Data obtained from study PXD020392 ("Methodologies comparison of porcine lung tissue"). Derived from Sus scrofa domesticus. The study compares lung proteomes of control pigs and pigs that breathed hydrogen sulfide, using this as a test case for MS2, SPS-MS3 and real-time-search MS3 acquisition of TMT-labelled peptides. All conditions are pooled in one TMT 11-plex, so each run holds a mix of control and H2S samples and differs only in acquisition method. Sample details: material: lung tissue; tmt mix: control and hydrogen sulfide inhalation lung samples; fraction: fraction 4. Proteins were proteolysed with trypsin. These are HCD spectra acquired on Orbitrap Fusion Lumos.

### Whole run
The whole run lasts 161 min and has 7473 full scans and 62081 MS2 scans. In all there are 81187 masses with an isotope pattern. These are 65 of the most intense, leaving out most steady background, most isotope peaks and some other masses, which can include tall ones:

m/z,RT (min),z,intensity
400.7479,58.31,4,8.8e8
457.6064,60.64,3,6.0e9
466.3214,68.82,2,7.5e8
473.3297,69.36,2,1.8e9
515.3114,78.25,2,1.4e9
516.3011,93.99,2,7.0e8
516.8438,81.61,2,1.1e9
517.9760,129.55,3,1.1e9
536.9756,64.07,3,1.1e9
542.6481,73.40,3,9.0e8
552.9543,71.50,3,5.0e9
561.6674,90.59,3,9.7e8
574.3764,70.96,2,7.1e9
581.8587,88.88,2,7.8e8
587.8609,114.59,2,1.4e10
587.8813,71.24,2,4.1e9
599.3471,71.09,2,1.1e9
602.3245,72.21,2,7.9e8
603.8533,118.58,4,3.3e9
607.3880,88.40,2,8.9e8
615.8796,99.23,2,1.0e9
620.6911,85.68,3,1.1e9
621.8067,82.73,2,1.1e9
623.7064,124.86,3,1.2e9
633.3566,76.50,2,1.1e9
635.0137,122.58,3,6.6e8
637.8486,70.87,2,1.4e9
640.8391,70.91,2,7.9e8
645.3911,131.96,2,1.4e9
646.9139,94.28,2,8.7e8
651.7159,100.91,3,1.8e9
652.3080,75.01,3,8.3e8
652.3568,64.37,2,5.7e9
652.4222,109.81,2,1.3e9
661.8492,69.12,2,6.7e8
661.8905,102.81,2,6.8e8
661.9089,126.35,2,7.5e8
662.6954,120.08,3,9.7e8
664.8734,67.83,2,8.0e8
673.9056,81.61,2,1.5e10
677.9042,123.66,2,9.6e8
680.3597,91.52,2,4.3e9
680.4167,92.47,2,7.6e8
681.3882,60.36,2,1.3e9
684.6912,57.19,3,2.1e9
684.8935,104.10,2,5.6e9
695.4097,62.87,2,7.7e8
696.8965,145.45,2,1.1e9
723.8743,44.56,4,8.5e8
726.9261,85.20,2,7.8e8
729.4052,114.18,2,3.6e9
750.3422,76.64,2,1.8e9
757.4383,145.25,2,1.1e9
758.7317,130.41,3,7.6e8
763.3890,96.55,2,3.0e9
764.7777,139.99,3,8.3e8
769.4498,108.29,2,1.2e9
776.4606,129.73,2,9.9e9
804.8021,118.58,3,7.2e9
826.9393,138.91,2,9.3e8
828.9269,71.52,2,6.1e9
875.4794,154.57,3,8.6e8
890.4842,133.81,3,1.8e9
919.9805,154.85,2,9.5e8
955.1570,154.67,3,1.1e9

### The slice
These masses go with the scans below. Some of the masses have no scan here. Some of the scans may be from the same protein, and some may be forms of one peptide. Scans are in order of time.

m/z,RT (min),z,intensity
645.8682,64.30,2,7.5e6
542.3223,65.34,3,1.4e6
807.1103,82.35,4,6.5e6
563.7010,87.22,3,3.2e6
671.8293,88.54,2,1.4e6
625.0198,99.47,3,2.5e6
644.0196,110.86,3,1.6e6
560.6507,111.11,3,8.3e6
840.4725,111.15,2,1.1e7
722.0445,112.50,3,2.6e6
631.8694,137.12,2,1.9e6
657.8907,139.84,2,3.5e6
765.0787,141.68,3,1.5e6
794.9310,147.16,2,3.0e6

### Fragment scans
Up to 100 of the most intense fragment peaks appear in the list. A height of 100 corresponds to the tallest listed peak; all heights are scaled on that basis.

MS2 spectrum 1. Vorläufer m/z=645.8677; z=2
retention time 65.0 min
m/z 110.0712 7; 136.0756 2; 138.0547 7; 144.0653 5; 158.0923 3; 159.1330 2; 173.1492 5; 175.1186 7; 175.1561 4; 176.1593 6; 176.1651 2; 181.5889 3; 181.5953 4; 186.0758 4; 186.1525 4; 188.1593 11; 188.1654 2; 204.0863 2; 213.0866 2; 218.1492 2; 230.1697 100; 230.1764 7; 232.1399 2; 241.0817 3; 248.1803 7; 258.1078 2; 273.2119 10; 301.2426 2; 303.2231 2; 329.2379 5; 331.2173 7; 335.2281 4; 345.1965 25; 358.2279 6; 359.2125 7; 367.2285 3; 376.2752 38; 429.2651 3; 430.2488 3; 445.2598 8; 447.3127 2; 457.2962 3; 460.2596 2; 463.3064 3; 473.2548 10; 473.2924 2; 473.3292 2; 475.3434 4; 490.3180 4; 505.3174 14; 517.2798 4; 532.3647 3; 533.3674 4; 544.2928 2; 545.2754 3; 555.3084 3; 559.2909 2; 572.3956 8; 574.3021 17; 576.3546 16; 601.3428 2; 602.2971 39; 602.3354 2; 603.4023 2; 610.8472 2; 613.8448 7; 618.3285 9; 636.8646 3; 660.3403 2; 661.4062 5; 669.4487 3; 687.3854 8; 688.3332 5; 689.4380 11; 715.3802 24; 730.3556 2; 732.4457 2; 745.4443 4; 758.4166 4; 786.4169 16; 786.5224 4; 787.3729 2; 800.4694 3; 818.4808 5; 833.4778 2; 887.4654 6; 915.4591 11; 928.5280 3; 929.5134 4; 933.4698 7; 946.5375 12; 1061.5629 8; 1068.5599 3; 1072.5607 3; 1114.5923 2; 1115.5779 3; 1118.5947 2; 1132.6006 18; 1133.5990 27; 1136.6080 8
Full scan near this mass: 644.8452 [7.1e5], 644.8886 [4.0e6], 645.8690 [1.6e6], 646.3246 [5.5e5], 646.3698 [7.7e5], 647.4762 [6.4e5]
Sequence: [+229.1629]-DQELAEK[+229.1629]
Reliability: 95%
Peak identities: y1 = 376.28; y2 = 505.32; y3 = 576.35; y4 = 689.44; y5 = 818.48; y6 = 946.54; b1 = 345.20; b2 = 473.25; b3 = 602.30; b4 = 715.38; b5 = 786.42; b6 = 915.46; y5-H2O = 800.47; y6-H2O = 928.53; y6-NH3 = 929.51; a2 = 445.26; a3 = 574.30; a4 = 687.39; a6 = 887.47; p-H2O(2+) = 636.86; tag ion = 230.17

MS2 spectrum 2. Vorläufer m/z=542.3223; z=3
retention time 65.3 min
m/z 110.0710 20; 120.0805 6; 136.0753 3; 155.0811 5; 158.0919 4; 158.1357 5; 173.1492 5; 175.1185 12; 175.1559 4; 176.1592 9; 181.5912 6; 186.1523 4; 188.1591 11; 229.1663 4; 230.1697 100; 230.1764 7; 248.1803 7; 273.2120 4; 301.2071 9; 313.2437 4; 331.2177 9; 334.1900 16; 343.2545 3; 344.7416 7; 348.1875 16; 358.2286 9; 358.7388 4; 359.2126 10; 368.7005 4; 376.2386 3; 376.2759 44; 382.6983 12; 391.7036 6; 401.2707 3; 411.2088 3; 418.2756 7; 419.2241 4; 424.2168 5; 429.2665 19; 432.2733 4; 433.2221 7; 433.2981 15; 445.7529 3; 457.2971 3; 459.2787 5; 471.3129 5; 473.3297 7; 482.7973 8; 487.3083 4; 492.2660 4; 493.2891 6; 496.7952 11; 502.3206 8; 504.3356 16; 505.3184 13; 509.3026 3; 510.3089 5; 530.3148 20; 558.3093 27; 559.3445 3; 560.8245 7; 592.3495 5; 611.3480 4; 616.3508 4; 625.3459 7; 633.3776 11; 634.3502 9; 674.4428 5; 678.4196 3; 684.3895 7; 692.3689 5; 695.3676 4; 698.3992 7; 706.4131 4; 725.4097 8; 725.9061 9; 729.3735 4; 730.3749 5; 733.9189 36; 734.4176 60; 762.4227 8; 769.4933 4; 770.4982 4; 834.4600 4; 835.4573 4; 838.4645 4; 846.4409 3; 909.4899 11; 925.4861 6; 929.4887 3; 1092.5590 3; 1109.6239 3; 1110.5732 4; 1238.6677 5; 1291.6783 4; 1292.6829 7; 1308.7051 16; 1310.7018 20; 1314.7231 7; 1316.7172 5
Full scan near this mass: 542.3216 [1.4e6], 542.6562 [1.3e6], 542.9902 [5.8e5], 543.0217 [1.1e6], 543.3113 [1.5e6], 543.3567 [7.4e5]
Sequence: [+229.1629]-EK[+229.1629]FEQEK[+229.1629]
Reliability: 99%
Peak identities: y1 = 376.28; y2 = 505.32; y3 = 633.38; y4 = 762.42; y5 = 909.49; b1 = 359.21; b2(2+) = 358.74; b3(2+) = 432.27; b4(2+) = 496.80; b5(2+) = 560.82; b6(2+) = 625.35; y2-H2O = 487.31; y3-NH3 = 616.35; a1 = 331.22; F immonium = 120.08; tag ion = 230.17

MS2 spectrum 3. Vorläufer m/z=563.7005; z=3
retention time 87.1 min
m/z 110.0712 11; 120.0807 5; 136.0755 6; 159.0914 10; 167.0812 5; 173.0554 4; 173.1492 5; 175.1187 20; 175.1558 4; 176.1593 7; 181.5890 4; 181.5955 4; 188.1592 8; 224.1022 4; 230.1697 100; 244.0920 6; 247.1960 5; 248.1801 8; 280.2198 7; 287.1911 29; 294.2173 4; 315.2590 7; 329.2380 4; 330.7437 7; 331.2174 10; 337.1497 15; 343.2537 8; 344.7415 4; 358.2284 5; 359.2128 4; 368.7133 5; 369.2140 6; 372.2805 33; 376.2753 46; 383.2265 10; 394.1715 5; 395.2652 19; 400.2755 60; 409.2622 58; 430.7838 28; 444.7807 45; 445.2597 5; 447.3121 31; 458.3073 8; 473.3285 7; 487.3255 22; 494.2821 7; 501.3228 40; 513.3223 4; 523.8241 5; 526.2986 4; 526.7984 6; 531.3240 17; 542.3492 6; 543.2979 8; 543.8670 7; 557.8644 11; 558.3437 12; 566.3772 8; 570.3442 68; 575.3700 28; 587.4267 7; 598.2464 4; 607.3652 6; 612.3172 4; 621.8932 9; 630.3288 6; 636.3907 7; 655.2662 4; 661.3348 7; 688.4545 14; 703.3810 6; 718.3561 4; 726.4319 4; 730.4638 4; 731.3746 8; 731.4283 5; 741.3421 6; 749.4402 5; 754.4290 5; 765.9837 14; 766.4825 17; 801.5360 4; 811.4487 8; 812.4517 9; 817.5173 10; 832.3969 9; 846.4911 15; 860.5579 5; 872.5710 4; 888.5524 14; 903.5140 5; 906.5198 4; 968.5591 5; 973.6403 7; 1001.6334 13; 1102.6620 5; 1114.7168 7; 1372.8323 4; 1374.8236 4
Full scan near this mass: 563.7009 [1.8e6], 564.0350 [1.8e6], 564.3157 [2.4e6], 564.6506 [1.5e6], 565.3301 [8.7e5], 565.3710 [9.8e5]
Sequence: [+229.1629]-K[+229.1629]TEALLQAK[+229.1629]
Reliability: 99%
Peak identities: y1 = 376.28; y2 = 447.31; y3 = 575.37; y4 = 688.45; y5 = 801.54; y6 = 872.57; y8 = 1102.66; b1 = 587.43; b1(2+) = 294.22; b2(2+) = 344.74; b3 = 817.52; b3(2+) = 409.26; b4 = 888.55; b4(2+) = 444.78; b5 = 1001.63; b5(2+) = 501.32; b6 = 1114.72; b6(2+) = 557.86; b7(2+) = 621.89; y3-NH3 = 558.34; a4 = 860.56; a5 = 973.64; tag ion = 230.17

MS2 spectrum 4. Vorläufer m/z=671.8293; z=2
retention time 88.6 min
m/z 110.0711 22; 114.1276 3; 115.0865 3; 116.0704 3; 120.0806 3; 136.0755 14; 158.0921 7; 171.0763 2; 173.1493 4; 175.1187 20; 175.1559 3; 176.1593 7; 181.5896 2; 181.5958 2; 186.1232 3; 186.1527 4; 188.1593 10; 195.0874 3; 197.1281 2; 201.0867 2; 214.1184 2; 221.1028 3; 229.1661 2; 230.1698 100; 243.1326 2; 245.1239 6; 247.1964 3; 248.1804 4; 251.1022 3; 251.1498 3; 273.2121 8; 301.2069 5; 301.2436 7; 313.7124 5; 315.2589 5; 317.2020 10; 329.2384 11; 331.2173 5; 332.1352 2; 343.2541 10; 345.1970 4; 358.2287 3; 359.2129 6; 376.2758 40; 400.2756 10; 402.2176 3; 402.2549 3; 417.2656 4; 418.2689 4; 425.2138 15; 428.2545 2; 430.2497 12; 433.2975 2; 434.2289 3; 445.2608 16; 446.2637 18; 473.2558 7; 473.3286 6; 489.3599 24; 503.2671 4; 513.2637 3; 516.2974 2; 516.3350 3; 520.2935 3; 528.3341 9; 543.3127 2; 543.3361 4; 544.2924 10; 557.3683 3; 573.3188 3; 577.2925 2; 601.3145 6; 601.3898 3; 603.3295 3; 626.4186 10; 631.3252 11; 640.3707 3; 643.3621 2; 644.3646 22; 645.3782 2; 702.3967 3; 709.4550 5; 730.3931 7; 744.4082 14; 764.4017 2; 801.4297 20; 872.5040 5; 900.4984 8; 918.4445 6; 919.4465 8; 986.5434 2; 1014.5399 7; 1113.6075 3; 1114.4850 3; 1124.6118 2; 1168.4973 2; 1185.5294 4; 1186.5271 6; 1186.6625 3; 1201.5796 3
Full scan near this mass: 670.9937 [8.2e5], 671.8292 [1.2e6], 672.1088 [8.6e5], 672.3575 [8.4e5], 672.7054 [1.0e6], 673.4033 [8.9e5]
Sequence: [+229.1629]-AEIEMDYSR
Reliability: 90%
Peak identities: y1 = 175.12; y3 = 425.21; b1 = 301.21; b2 = 430.25; b3 = 543.34; b6 = 918.44; y1-NH3 = 158.09; y2-NH3 = 245.12; a1 = 273.21; a2 = 402.25; Y immonium = 136.08; tag ion = 230.17

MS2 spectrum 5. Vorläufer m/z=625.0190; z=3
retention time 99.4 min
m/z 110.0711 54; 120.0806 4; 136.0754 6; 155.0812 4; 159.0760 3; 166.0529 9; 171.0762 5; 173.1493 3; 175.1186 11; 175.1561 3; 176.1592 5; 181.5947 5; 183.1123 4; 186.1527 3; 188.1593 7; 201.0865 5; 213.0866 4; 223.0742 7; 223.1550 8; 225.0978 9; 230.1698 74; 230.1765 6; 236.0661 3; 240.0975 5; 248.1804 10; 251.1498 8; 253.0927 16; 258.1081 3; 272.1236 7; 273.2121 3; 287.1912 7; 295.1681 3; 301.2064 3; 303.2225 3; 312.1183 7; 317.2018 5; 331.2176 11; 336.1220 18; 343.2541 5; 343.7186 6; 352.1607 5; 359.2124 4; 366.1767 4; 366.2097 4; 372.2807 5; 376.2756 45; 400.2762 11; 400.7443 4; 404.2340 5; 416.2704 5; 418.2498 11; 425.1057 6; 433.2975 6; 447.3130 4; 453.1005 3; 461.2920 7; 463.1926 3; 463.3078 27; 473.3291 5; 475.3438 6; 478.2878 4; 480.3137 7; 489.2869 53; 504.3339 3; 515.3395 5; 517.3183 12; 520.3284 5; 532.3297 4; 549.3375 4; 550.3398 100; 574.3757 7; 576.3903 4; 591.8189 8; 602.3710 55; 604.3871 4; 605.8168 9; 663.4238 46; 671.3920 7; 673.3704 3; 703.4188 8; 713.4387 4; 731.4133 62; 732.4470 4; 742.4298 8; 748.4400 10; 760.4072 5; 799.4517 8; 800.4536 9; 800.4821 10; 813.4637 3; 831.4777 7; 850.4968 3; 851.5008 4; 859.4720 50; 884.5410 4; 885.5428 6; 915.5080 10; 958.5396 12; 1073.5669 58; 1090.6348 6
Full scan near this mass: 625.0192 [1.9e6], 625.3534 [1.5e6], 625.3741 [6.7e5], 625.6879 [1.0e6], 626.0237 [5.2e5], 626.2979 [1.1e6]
Sequence: [+229.1629]-TSALEQVDHLSSK[+229.1629]
Reliability: 99%
Peak identities: y1 = 376.28; y2 = 463.31; y3 = 550.34; y4 = 663.42; y5 = 800.48; y5(2+) = 400.74; y6 = 915.51; b1 = 331.22; b2 = 418.25; b3 = 489.29; b4 = 602.37; b5 = 731.41; b6 = 859.47; b7 = 958.54; b8 = 1073.57; b9(2+) = 605.82; y2-H2O(2+) = 223.16; y3-H2O = 532.33; a1 = 303.22; a3 = 461.29; a4 = 574.38; a5 = 703.42; a6 = 831.48; internal SA = 159.08; internal DH-CO = 225.10; internal EQ-H2O = 240.10; internal HL = 251.15; internal DH = 253.09; internal EQ = 258.11; internal VDH = 352.16; internal DHL = 366.18; H immonium = 110.07; tag ion = 230.17

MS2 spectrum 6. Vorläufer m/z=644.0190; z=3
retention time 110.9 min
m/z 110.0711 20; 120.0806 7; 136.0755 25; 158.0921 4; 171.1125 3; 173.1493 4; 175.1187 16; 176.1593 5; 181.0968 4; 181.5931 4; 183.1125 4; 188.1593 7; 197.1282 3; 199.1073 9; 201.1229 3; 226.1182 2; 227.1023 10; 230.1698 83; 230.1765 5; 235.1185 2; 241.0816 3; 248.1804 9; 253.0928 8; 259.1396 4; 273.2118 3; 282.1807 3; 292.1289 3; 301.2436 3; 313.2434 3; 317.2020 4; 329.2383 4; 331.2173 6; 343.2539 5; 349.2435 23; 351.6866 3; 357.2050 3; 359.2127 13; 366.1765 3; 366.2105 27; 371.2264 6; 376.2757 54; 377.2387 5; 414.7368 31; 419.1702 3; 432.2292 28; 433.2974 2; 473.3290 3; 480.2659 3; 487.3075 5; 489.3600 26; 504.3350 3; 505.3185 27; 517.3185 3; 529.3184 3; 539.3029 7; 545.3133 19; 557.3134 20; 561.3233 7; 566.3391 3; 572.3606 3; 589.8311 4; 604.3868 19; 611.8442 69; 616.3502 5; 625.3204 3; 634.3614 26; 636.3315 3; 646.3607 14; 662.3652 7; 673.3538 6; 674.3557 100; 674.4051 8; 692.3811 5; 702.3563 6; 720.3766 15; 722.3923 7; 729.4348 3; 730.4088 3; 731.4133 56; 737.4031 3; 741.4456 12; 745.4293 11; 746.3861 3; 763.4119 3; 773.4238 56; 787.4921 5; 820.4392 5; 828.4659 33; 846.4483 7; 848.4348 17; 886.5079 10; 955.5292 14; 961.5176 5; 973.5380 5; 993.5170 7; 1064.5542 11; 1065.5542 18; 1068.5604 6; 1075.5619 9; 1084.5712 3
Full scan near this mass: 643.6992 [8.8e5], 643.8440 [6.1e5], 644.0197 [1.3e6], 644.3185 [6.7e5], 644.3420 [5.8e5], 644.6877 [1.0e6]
Sequence: [+229.1629]-SDIEVISEPPEEK[+229.1629]
Reliability: 99%
Peak identities: y1 = 376.28; y2 = 505.32; y3 = 634.36; y4 = 731.41; y4(2+) = 366.21; y5 = 828.47; y5(2+) = 414.74; b1 = 317.20; b2 = 432.23; b3 = 545.31; b4 = 674.36; b5 = 773.42; b6 = 886.51; b7 = 973.54; y2-H2O = 487.31; y3-H2O = 616.35; y4-H2O(2+) = 357.21; b7-H2O = 955.53; b8-H2O = 1084.57; a3 = 517.32; a4 = 646.36; a5 = 745.43; internal IS-H2O = 183.11; internal EP-CO = 199.11; internal IS = 201.12; internal EP = 227.10; tag ion = 230.17
Likely interfering peptide: [+229.1629]-EPTYQLNIHDIK[+229.1629] (3+, m/z 643.70): y2 = 489.36; b3 = 557.31; y3 = 604.39; b4 = 720.38; y4 = 741.45; b5 = 848.43; b6 = 961.52; b7 = 1075.56

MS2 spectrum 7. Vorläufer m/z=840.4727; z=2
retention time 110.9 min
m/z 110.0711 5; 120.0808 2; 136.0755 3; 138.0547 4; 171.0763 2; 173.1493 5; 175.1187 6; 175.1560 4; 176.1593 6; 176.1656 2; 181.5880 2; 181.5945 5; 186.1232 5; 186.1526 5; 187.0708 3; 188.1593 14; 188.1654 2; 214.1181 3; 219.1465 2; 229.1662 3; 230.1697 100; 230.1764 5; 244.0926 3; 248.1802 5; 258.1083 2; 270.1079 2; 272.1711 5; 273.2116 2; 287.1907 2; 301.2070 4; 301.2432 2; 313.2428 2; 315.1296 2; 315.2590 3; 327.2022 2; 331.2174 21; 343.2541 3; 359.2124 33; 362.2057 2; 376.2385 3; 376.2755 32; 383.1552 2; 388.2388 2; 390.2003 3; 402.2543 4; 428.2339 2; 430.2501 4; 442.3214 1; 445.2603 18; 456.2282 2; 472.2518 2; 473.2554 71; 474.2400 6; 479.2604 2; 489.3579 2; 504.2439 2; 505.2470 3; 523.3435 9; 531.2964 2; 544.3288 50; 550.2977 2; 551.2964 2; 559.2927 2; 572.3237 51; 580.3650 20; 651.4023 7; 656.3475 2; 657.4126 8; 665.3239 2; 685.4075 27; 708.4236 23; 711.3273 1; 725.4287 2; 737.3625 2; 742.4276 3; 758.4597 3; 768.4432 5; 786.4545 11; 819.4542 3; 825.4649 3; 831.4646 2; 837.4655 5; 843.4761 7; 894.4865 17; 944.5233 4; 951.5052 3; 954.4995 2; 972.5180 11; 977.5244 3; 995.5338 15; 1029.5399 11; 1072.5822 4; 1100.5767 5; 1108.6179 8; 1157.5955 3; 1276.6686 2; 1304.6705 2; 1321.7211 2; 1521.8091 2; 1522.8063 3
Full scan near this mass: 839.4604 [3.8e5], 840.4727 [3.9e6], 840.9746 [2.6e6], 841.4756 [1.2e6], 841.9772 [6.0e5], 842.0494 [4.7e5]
Sequence: [+229.1629]-ENVLTGEGAGFK[+229.1629]
Reliability: 99%
Peak identities: y1 = 376.28; y2 = 523.34; y3 = 580.37; y4 = 651.40; y5 = 708.42; y6 = 837.47; y7 = 894.49; y8 = 995.53; y9 = 1108.62; y11 = 1321.72; b1 = 359.21; b2 = 473.26; b3 = 572.32; b4 = 685.41; b5 = 786.45; b6 = 843.48; b7 = 972.52; b8 = 1029.54; b9 = 1100.58; b10 = 1157.60; b11 = 1304.67; y6-H2O = 819.45; y8-H2O = 977.52; b2-NH3 = 456.23; b5-H2O = 768.44; b6-H2O = 825.46; b7-H2O = 954.50; a1 = 331.22; a2 = 445.26; a3 = 544.33; a4 = 657.41; a5 = 758.46; a7 = 944.52; a9 = 1072.58; a11 = 1276.67; p-H2O(2+) = 831.46; internal NV-CO = 186.12; internal GE = 187.07; internal NV = 214.12; internal GEG = 244.09; internal EGA = 258.11; internal GEGA = 315.13; internal NVL = 327.20; F immonium = 120.08; tag ion = 230.17

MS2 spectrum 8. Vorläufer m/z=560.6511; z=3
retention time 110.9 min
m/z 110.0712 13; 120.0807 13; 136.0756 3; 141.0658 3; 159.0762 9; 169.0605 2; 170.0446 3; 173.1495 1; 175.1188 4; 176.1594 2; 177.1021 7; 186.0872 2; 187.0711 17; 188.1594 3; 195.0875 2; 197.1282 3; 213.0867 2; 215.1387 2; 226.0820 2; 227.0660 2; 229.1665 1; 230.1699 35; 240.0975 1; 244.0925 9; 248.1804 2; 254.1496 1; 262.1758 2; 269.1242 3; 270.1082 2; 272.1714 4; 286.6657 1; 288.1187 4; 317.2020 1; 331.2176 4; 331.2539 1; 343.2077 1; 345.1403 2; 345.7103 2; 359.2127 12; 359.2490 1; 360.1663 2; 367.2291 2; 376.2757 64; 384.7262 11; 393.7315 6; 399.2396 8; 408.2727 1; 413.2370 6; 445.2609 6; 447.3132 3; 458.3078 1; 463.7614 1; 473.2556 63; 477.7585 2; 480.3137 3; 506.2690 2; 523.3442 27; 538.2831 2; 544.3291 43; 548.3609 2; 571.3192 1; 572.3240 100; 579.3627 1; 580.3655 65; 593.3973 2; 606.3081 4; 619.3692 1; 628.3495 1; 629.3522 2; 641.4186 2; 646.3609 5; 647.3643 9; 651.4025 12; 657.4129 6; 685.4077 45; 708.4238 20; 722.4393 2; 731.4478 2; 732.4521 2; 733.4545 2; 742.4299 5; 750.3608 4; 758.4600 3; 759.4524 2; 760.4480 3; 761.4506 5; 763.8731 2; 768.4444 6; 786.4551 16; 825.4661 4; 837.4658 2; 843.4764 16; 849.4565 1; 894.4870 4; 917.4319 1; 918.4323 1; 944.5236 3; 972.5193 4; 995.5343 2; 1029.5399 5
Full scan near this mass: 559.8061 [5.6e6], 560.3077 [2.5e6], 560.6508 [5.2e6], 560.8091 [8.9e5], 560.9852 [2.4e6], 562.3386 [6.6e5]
Same neutral mass as scan 7, in a different charge state and at about the same time. Recurring here: scan 7's y1, y2, y3, y4, y5, y6, y7 and y8.
Sequence: [+229.1629]-ENVLTGEGAGFK[+229.1629]
Reliability: 99%
Peak identities: y1 = 376.28; y2 = 523.34; y2(2+) = 262.18; y3 = 580.37; y4 = 651.40; y5 = 708.42; y6 = 837.47; y7 = 894.49; y8 = 995.53; b1 = 359.21; b2 = 473.26; b3 = 572.32; b4 = 685.41; b5 = 786.46; b6 = 843.48; b7 = 972.52; b8 = 1029.54; y1-NH3 = 359.25; b5-H2O = 768.44; b6-H2O = 825.47; a1 = 331.22; a2 = 445.26; a3 = 544.33; a4 = 657.41; a5 = 758.46; a7 = 944.52; internal TG-H2O = 141.07; internal TG = 159.08; internal GE-H2O = 169.06; internal GAG = 186.09; internal GE = 187.07; internal LT-H2O = 197.13; internal LT = 215.14; internal GEG-H2O = 226.08; internal GEG = 244.09; internal TGE-H2O = 270.11; internal TGE = 288.12; internal TGEG = 345.14; F immonium = 120.08; tag ion = 230.17

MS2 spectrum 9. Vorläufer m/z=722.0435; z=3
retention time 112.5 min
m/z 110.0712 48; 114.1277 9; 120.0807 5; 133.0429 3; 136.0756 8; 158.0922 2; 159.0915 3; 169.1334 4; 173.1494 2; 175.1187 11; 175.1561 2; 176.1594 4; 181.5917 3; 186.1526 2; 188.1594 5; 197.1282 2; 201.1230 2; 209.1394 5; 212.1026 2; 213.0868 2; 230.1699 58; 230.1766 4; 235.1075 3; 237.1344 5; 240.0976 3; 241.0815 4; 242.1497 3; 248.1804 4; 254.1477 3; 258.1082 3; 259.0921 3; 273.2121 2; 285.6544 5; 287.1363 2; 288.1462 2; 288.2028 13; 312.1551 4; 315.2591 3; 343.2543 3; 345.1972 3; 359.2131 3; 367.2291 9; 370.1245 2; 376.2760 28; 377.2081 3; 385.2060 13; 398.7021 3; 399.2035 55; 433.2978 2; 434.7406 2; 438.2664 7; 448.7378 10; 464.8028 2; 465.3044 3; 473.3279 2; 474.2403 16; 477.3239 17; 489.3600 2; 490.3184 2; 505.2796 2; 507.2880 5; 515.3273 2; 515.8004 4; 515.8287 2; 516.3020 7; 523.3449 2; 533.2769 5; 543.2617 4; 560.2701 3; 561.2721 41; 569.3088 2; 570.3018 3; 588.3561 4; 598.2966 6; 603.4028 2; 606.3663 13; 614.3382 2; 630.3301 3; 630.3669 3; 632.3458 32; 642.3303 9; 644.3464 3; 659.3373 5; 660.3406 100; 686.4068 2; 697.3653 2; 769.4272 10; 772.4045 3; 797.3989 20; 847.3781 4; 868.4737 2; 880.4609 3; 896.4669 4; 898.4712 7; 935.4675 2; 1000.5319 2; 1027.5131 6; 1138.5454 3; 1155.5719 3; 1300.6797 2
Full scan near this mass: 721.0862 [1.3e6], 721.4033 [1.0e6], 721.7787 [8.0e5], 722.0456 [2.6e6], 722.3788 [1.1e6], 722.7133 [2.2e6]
Sequence: [+229.1629]-EDSVHVLQEEYETK[+229.1629]
Reliability: 99%
Peak identities: y1 = 376.28; y2 = 477.32; y3 = 606.37; y4 = 769.43; y5 = 898.47; y6 = 1027.51; y7 = 1155.57; b1 = 359.21; b2 = 474.24; b3 = 561.27; b4 = 660.34; b5 = 797.40; b5(2+) = 399.20; b6 = 896.47; b6(2+) = 448.74; b7(2+) = 505.28; b8(2+) = 569.31; y3-H2O = 588.36; y5-H2O = 880.46; y7-NH3 = 1138.55; b3-H2O = 543.26; b4-H2O = 642.33; a3 = 533.28; a4 = 632.35; a6 = 868.47; internal VH-CO = 209.14; internal VH = 237.13; internal QE-H2O = 240.10; internal EE-H2O = 241.08; internal LQ = 242.15; internal QE = 258.11; internal EE = 259.09; H immonium = 110.07; Y immonium = 136.08; tag ion = 230.17

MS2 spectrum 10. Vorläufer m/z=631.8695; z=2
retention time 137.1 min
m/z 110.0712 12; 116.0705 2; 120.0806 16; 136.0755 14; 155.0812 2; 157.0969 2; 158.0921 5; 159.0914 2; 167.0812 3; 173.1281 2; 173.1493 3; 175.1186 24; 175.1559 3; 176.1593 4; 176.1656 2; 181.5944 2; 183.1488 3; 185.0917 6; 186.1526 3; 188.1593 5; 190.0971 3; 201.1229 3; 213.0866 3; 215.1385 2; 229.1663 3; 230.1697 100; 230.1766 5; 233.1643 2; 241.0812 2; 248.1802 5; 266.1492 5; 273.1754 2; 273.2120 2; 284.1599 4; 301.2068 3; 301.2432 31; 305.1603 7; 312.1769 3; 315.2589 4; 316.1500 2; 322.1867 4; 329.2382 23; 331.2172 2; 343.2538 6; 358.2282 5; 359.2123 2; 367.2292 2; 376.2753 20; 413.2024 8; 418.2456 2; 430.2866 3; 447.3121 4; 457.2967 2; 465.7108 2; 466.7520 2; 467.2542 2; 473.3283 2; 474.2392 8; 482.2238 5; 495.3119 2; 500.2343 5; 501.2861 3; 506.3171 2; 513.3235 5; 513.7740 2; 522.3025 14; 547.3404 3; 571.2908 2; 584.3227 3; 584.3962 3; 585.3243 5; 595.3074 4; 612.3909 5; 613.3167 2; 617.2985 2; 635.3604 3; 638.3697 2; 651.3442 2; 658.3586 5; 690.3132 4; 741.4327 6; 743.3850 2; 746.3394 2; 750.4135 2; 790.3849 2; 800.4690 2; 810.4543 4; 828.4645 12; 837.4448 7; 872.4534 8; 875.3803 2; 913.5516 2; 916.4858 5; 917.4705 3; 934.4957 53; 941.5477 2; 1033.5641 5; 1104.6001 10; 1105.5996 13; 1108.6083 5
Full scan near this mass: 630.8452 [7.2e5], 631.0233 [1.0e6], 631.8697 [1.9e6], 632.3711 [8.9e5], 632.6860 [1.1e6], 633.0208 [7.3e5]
Sequence: [+229.1629]-VPSVESLFR
Reliability: 99%
Peak identities: y1 = 175.12; y2 = 322.19; y4 = 522.30; y5 = 651.34; y6 = 750.41; y7 = 837.44; y8 = 934.50; b1 = 329.24; b3 = 513.32; b4 = 612.39; b5 = 741.43; b6 = 828.46; b7 = 941.55; y1-NH3 = 158.09; y2-NH3 = 305.16; y3-NH3 = 418.25; y8-H2O = 916.49; y8-NH3 = 917.47; b3-H2O = 495.31; b6-H2O = 810.45; a1 = 301.24; a4 = 584.40; a6 = 800.47; a7 = 913.55; internal PSV-H2O = 266.15; internal PSV = 284.16; internal SVE = 316.15; internal PSVE = 413.20; internal PSVES = 500.23; internal PSVESL = 613.32; F immonium = 120.08; tag ion = 230.17

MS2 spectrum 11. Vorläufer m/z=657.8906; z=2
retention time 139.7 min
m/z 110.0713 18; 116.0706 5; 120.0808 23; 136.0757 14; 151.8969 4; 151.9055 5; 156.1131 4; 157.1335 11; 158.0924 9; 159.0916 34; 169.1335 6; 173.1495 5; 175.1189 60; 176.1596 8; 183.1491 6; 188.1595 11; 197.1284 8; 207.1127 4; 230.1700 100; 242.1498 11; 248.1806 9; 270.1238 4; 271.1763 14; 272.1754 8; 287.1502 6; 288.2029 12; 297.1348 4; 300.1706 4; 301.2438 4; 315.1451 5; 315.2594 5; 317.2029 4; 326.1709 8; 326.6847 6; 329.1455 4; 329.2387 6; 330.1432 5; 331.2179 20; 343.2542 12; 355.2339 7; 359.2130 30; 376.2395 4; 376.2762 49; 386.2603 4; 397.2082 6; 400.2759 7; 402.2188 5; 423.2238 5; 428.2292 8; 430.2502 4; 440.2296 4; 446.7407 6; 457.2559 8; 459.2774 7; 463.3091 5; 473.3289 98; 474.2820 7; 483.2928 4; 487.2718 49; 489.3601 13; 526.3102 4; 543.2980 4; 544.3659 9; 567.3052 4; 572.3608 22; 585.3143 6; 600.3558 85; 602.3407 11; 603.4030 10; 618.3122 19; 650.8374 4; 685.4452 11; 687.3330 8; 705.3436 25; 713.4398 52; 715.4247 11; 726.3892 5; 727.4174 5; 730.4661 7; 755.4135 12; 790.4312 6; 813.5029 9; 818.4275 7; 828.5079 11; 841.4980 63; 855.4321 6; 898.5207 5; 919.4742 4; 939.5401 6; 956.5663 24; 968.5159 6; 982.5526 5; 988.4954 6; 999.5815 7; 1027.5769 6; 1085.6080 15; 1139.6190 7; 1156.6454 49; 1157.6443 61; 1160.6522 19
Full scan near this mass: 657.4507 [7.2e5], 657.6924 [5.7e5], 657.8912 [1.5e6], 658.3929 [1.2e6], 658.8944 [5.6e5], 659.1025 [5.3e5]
Sequence: [+229.1629]-EQLIQWLR
Reliability: 99%
Peak identities: y1 = 175.12; y2 = 288.20; y3 = 474.28; y4 = 602.34; y5 = 715.42; y6 = 828.51; y7 = 956.57; b1 = 359.21; b2 = 487.27; b3 = 600.36; b4 = 713.44; b5 = 841.50; b6 = 1027.58; y1-NH3 = 158.09; y2-NH3 = 271.18; y3-NH3 = 457.26; y4-NH3 = 585.31; y7-NH3 = 939.54; a1 = 331.22; a2 = 459.28; a3 = 572.36; a4 = 685.45; a5 = 813.50; a6 = 999.58; internal QLI = 355.23; internal IQW = 428.23; internal QLIQ = 483.29; W immonium = 159.09; tag ion = 230.17

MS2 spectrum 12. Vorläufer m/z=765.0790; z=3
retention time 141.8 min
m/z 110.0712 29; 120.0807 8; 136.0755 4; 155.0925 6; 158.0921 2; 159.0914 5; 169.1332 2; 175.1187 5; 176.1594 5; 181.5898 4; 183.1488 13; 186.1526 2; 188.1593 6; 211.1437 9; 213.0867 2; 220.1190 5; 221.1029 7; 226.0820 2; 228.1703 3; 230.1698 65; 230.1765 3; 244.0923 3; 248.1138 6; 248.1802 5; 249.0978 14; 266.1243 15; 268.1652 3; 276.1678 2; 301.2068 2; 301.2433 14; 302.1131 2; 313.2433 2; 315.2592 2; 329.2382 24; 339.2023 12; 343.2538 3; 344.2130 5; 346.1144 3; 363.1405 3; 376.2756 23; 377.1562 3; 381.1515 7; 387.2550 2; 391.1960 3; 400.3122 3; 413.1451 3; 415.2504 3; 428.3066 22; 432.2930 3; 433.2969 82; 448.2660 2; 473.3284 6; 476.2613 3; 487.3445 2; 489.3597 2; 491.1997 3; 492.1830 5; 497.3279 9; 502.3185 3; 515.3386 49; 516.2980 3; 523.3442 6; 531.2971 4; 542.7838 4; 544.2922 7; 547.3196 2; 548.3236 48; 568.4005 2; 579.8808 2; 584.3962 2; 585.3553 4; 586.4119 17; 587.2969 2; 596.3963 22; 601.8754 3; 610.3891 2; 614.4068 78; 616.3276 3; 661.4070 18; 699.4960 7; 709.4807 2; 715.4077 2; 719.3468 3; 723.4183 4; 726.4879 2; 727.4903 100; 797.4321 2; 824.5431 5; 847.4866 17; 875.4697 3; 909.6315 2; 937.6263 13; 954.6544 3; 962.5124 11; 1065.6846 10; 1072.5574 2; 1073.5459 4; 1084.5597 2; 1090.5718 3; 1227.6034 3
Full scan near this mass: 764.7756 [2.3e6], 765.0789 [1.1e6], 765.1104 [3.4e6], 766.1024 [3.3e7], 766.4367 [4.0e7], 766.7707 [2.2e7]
Sequence: no peptide assigned

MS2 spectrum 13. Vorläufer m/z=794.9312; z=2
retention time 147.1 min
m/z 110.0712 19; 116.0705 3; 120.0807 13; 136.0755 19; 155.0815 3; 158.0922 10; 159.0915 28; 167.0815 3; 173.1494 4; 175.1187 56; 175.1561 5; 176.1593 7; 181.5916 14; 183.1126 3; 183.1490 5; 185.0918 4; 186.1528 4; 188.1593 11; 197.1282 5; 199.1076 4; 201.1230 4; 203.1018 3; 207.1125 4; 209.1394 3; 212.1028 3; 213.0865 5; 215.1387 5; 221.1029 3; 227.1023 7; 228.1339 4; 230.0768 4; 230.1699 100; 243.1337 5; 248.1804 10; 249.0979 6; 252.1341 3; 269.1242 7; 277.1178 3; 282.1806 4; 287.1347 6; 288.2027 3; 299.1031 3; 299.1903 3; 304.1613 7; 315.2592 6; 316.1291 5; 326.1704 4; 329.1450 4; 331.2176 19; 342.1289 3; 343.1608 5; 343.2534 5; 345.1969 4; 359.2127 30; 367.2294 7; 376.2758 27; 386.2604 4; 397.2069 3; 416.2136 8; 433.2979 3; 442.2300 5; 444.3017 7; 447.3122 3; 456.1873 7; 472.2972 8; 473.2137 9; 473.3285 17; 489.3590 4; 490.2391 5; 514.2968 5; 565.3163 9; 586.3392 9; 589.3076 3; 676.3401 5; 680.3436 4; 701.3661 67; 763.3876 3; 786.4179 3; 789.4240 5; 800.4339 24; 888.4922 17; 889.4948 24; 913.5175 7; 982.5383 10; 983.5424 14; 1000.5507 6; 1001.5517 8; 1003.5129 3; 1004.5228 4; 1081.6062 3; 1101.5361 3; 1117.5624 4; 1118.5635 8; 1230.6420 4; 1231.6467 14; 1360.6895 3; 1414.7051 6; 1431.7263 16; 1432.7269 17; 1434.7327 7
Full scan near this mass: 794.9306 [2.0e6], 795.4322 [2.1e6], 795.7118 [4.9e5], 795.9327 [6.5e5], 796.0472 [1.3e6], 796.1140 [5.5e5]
Sequence: [+229.1629]-ELNDVISVWER
Reliability: 99%
Peak identities: y1 = 175.12; y2 = 304.16; y3 = 490.24; y4 = 589.31; y5 = 676.34; y6 = 789.42; y7 = 888.49; y8 = 1003.51; y9 = 1117.56; y10 = 1230.64; b1 = 359.21; b2 = 472.30; b3 = 586.34; b4 = 701.37; b5 = 800.43; b6 = 913.52; b7 = 1000.55; y1-NH3 = 158.09; y2-NH3 = 287.13; y3-NH3 = 473.21; b7-H2O = 982.54; b8-H2O = 1081.61; a1 = 331.22; a2 = 444.30; p-NH3(2+) = 786.42; internal NDV = 329.15; internal LND = 343.16; internal LNDV = 442.23; W immonium = 159.09; tag ion = 230.17

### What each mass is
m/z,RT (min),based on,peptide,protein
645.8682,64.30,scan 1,[+229.1629]-DQELAEK[+229.1629],GOLGA4
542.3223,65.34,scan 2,[+229.1629]-EK[+229.1629]FEQEK[+229.1629],GOLGA4
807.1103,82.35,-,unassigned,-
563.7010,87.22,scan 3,[+229.1629]-K[+229.1629]TEALLQAK[+229.1629],GOLGA4
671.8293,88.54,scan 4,[+229.1629]-AEIEMDYSR,SRGAP2
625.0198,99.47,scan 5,[+229.1629]-TSALEQVDHLSSK[+229.1629],GOLGA4
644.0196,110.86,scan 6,[+229.1629]-SDIEVISEPPEEK[+229.1629],SRGAP2
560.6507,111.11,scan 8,[+229.1629]-ENVLTGEGAGFK[+229.1629],ACADM
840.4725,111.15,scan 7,[+229.1629]-ENVLTGEGAGFK[+229.1629],ACADM
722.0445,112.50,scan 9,[+229.1629]-EDSVHVLQEEYETK[+229.1629],GOLGA4
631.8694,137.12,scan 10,[+229.1629]-VPSVESLFR,GOLGA4
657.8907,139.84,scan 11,[+229.1629]-EQLIQWLR,GOLGA4
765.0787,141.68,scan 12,unassigned,-
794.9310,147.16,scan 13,[+229.1629]-ELNDVISVWER,GOLGA4

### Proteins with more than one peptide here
- Scans 1, 2, 3, 5, 9, 10, 11 and 13: 8 peptides of Golgin A4 (GOLGA4, A0A0B8RZJ6). These scans cover residues 91-99, 159-166, 512-518, 666-672, 954-967, 1058-1068, 1242-1250 and 1448-1460 of its 2249 residues.
- Scans 4 and 6: 2 peptides of SLIT-ROBO Rho GTPase-activating protein 2 (SRGAP2, A0A8D0IN53). These scans cover residues 57-65 and 802-814 of its 1087 residues.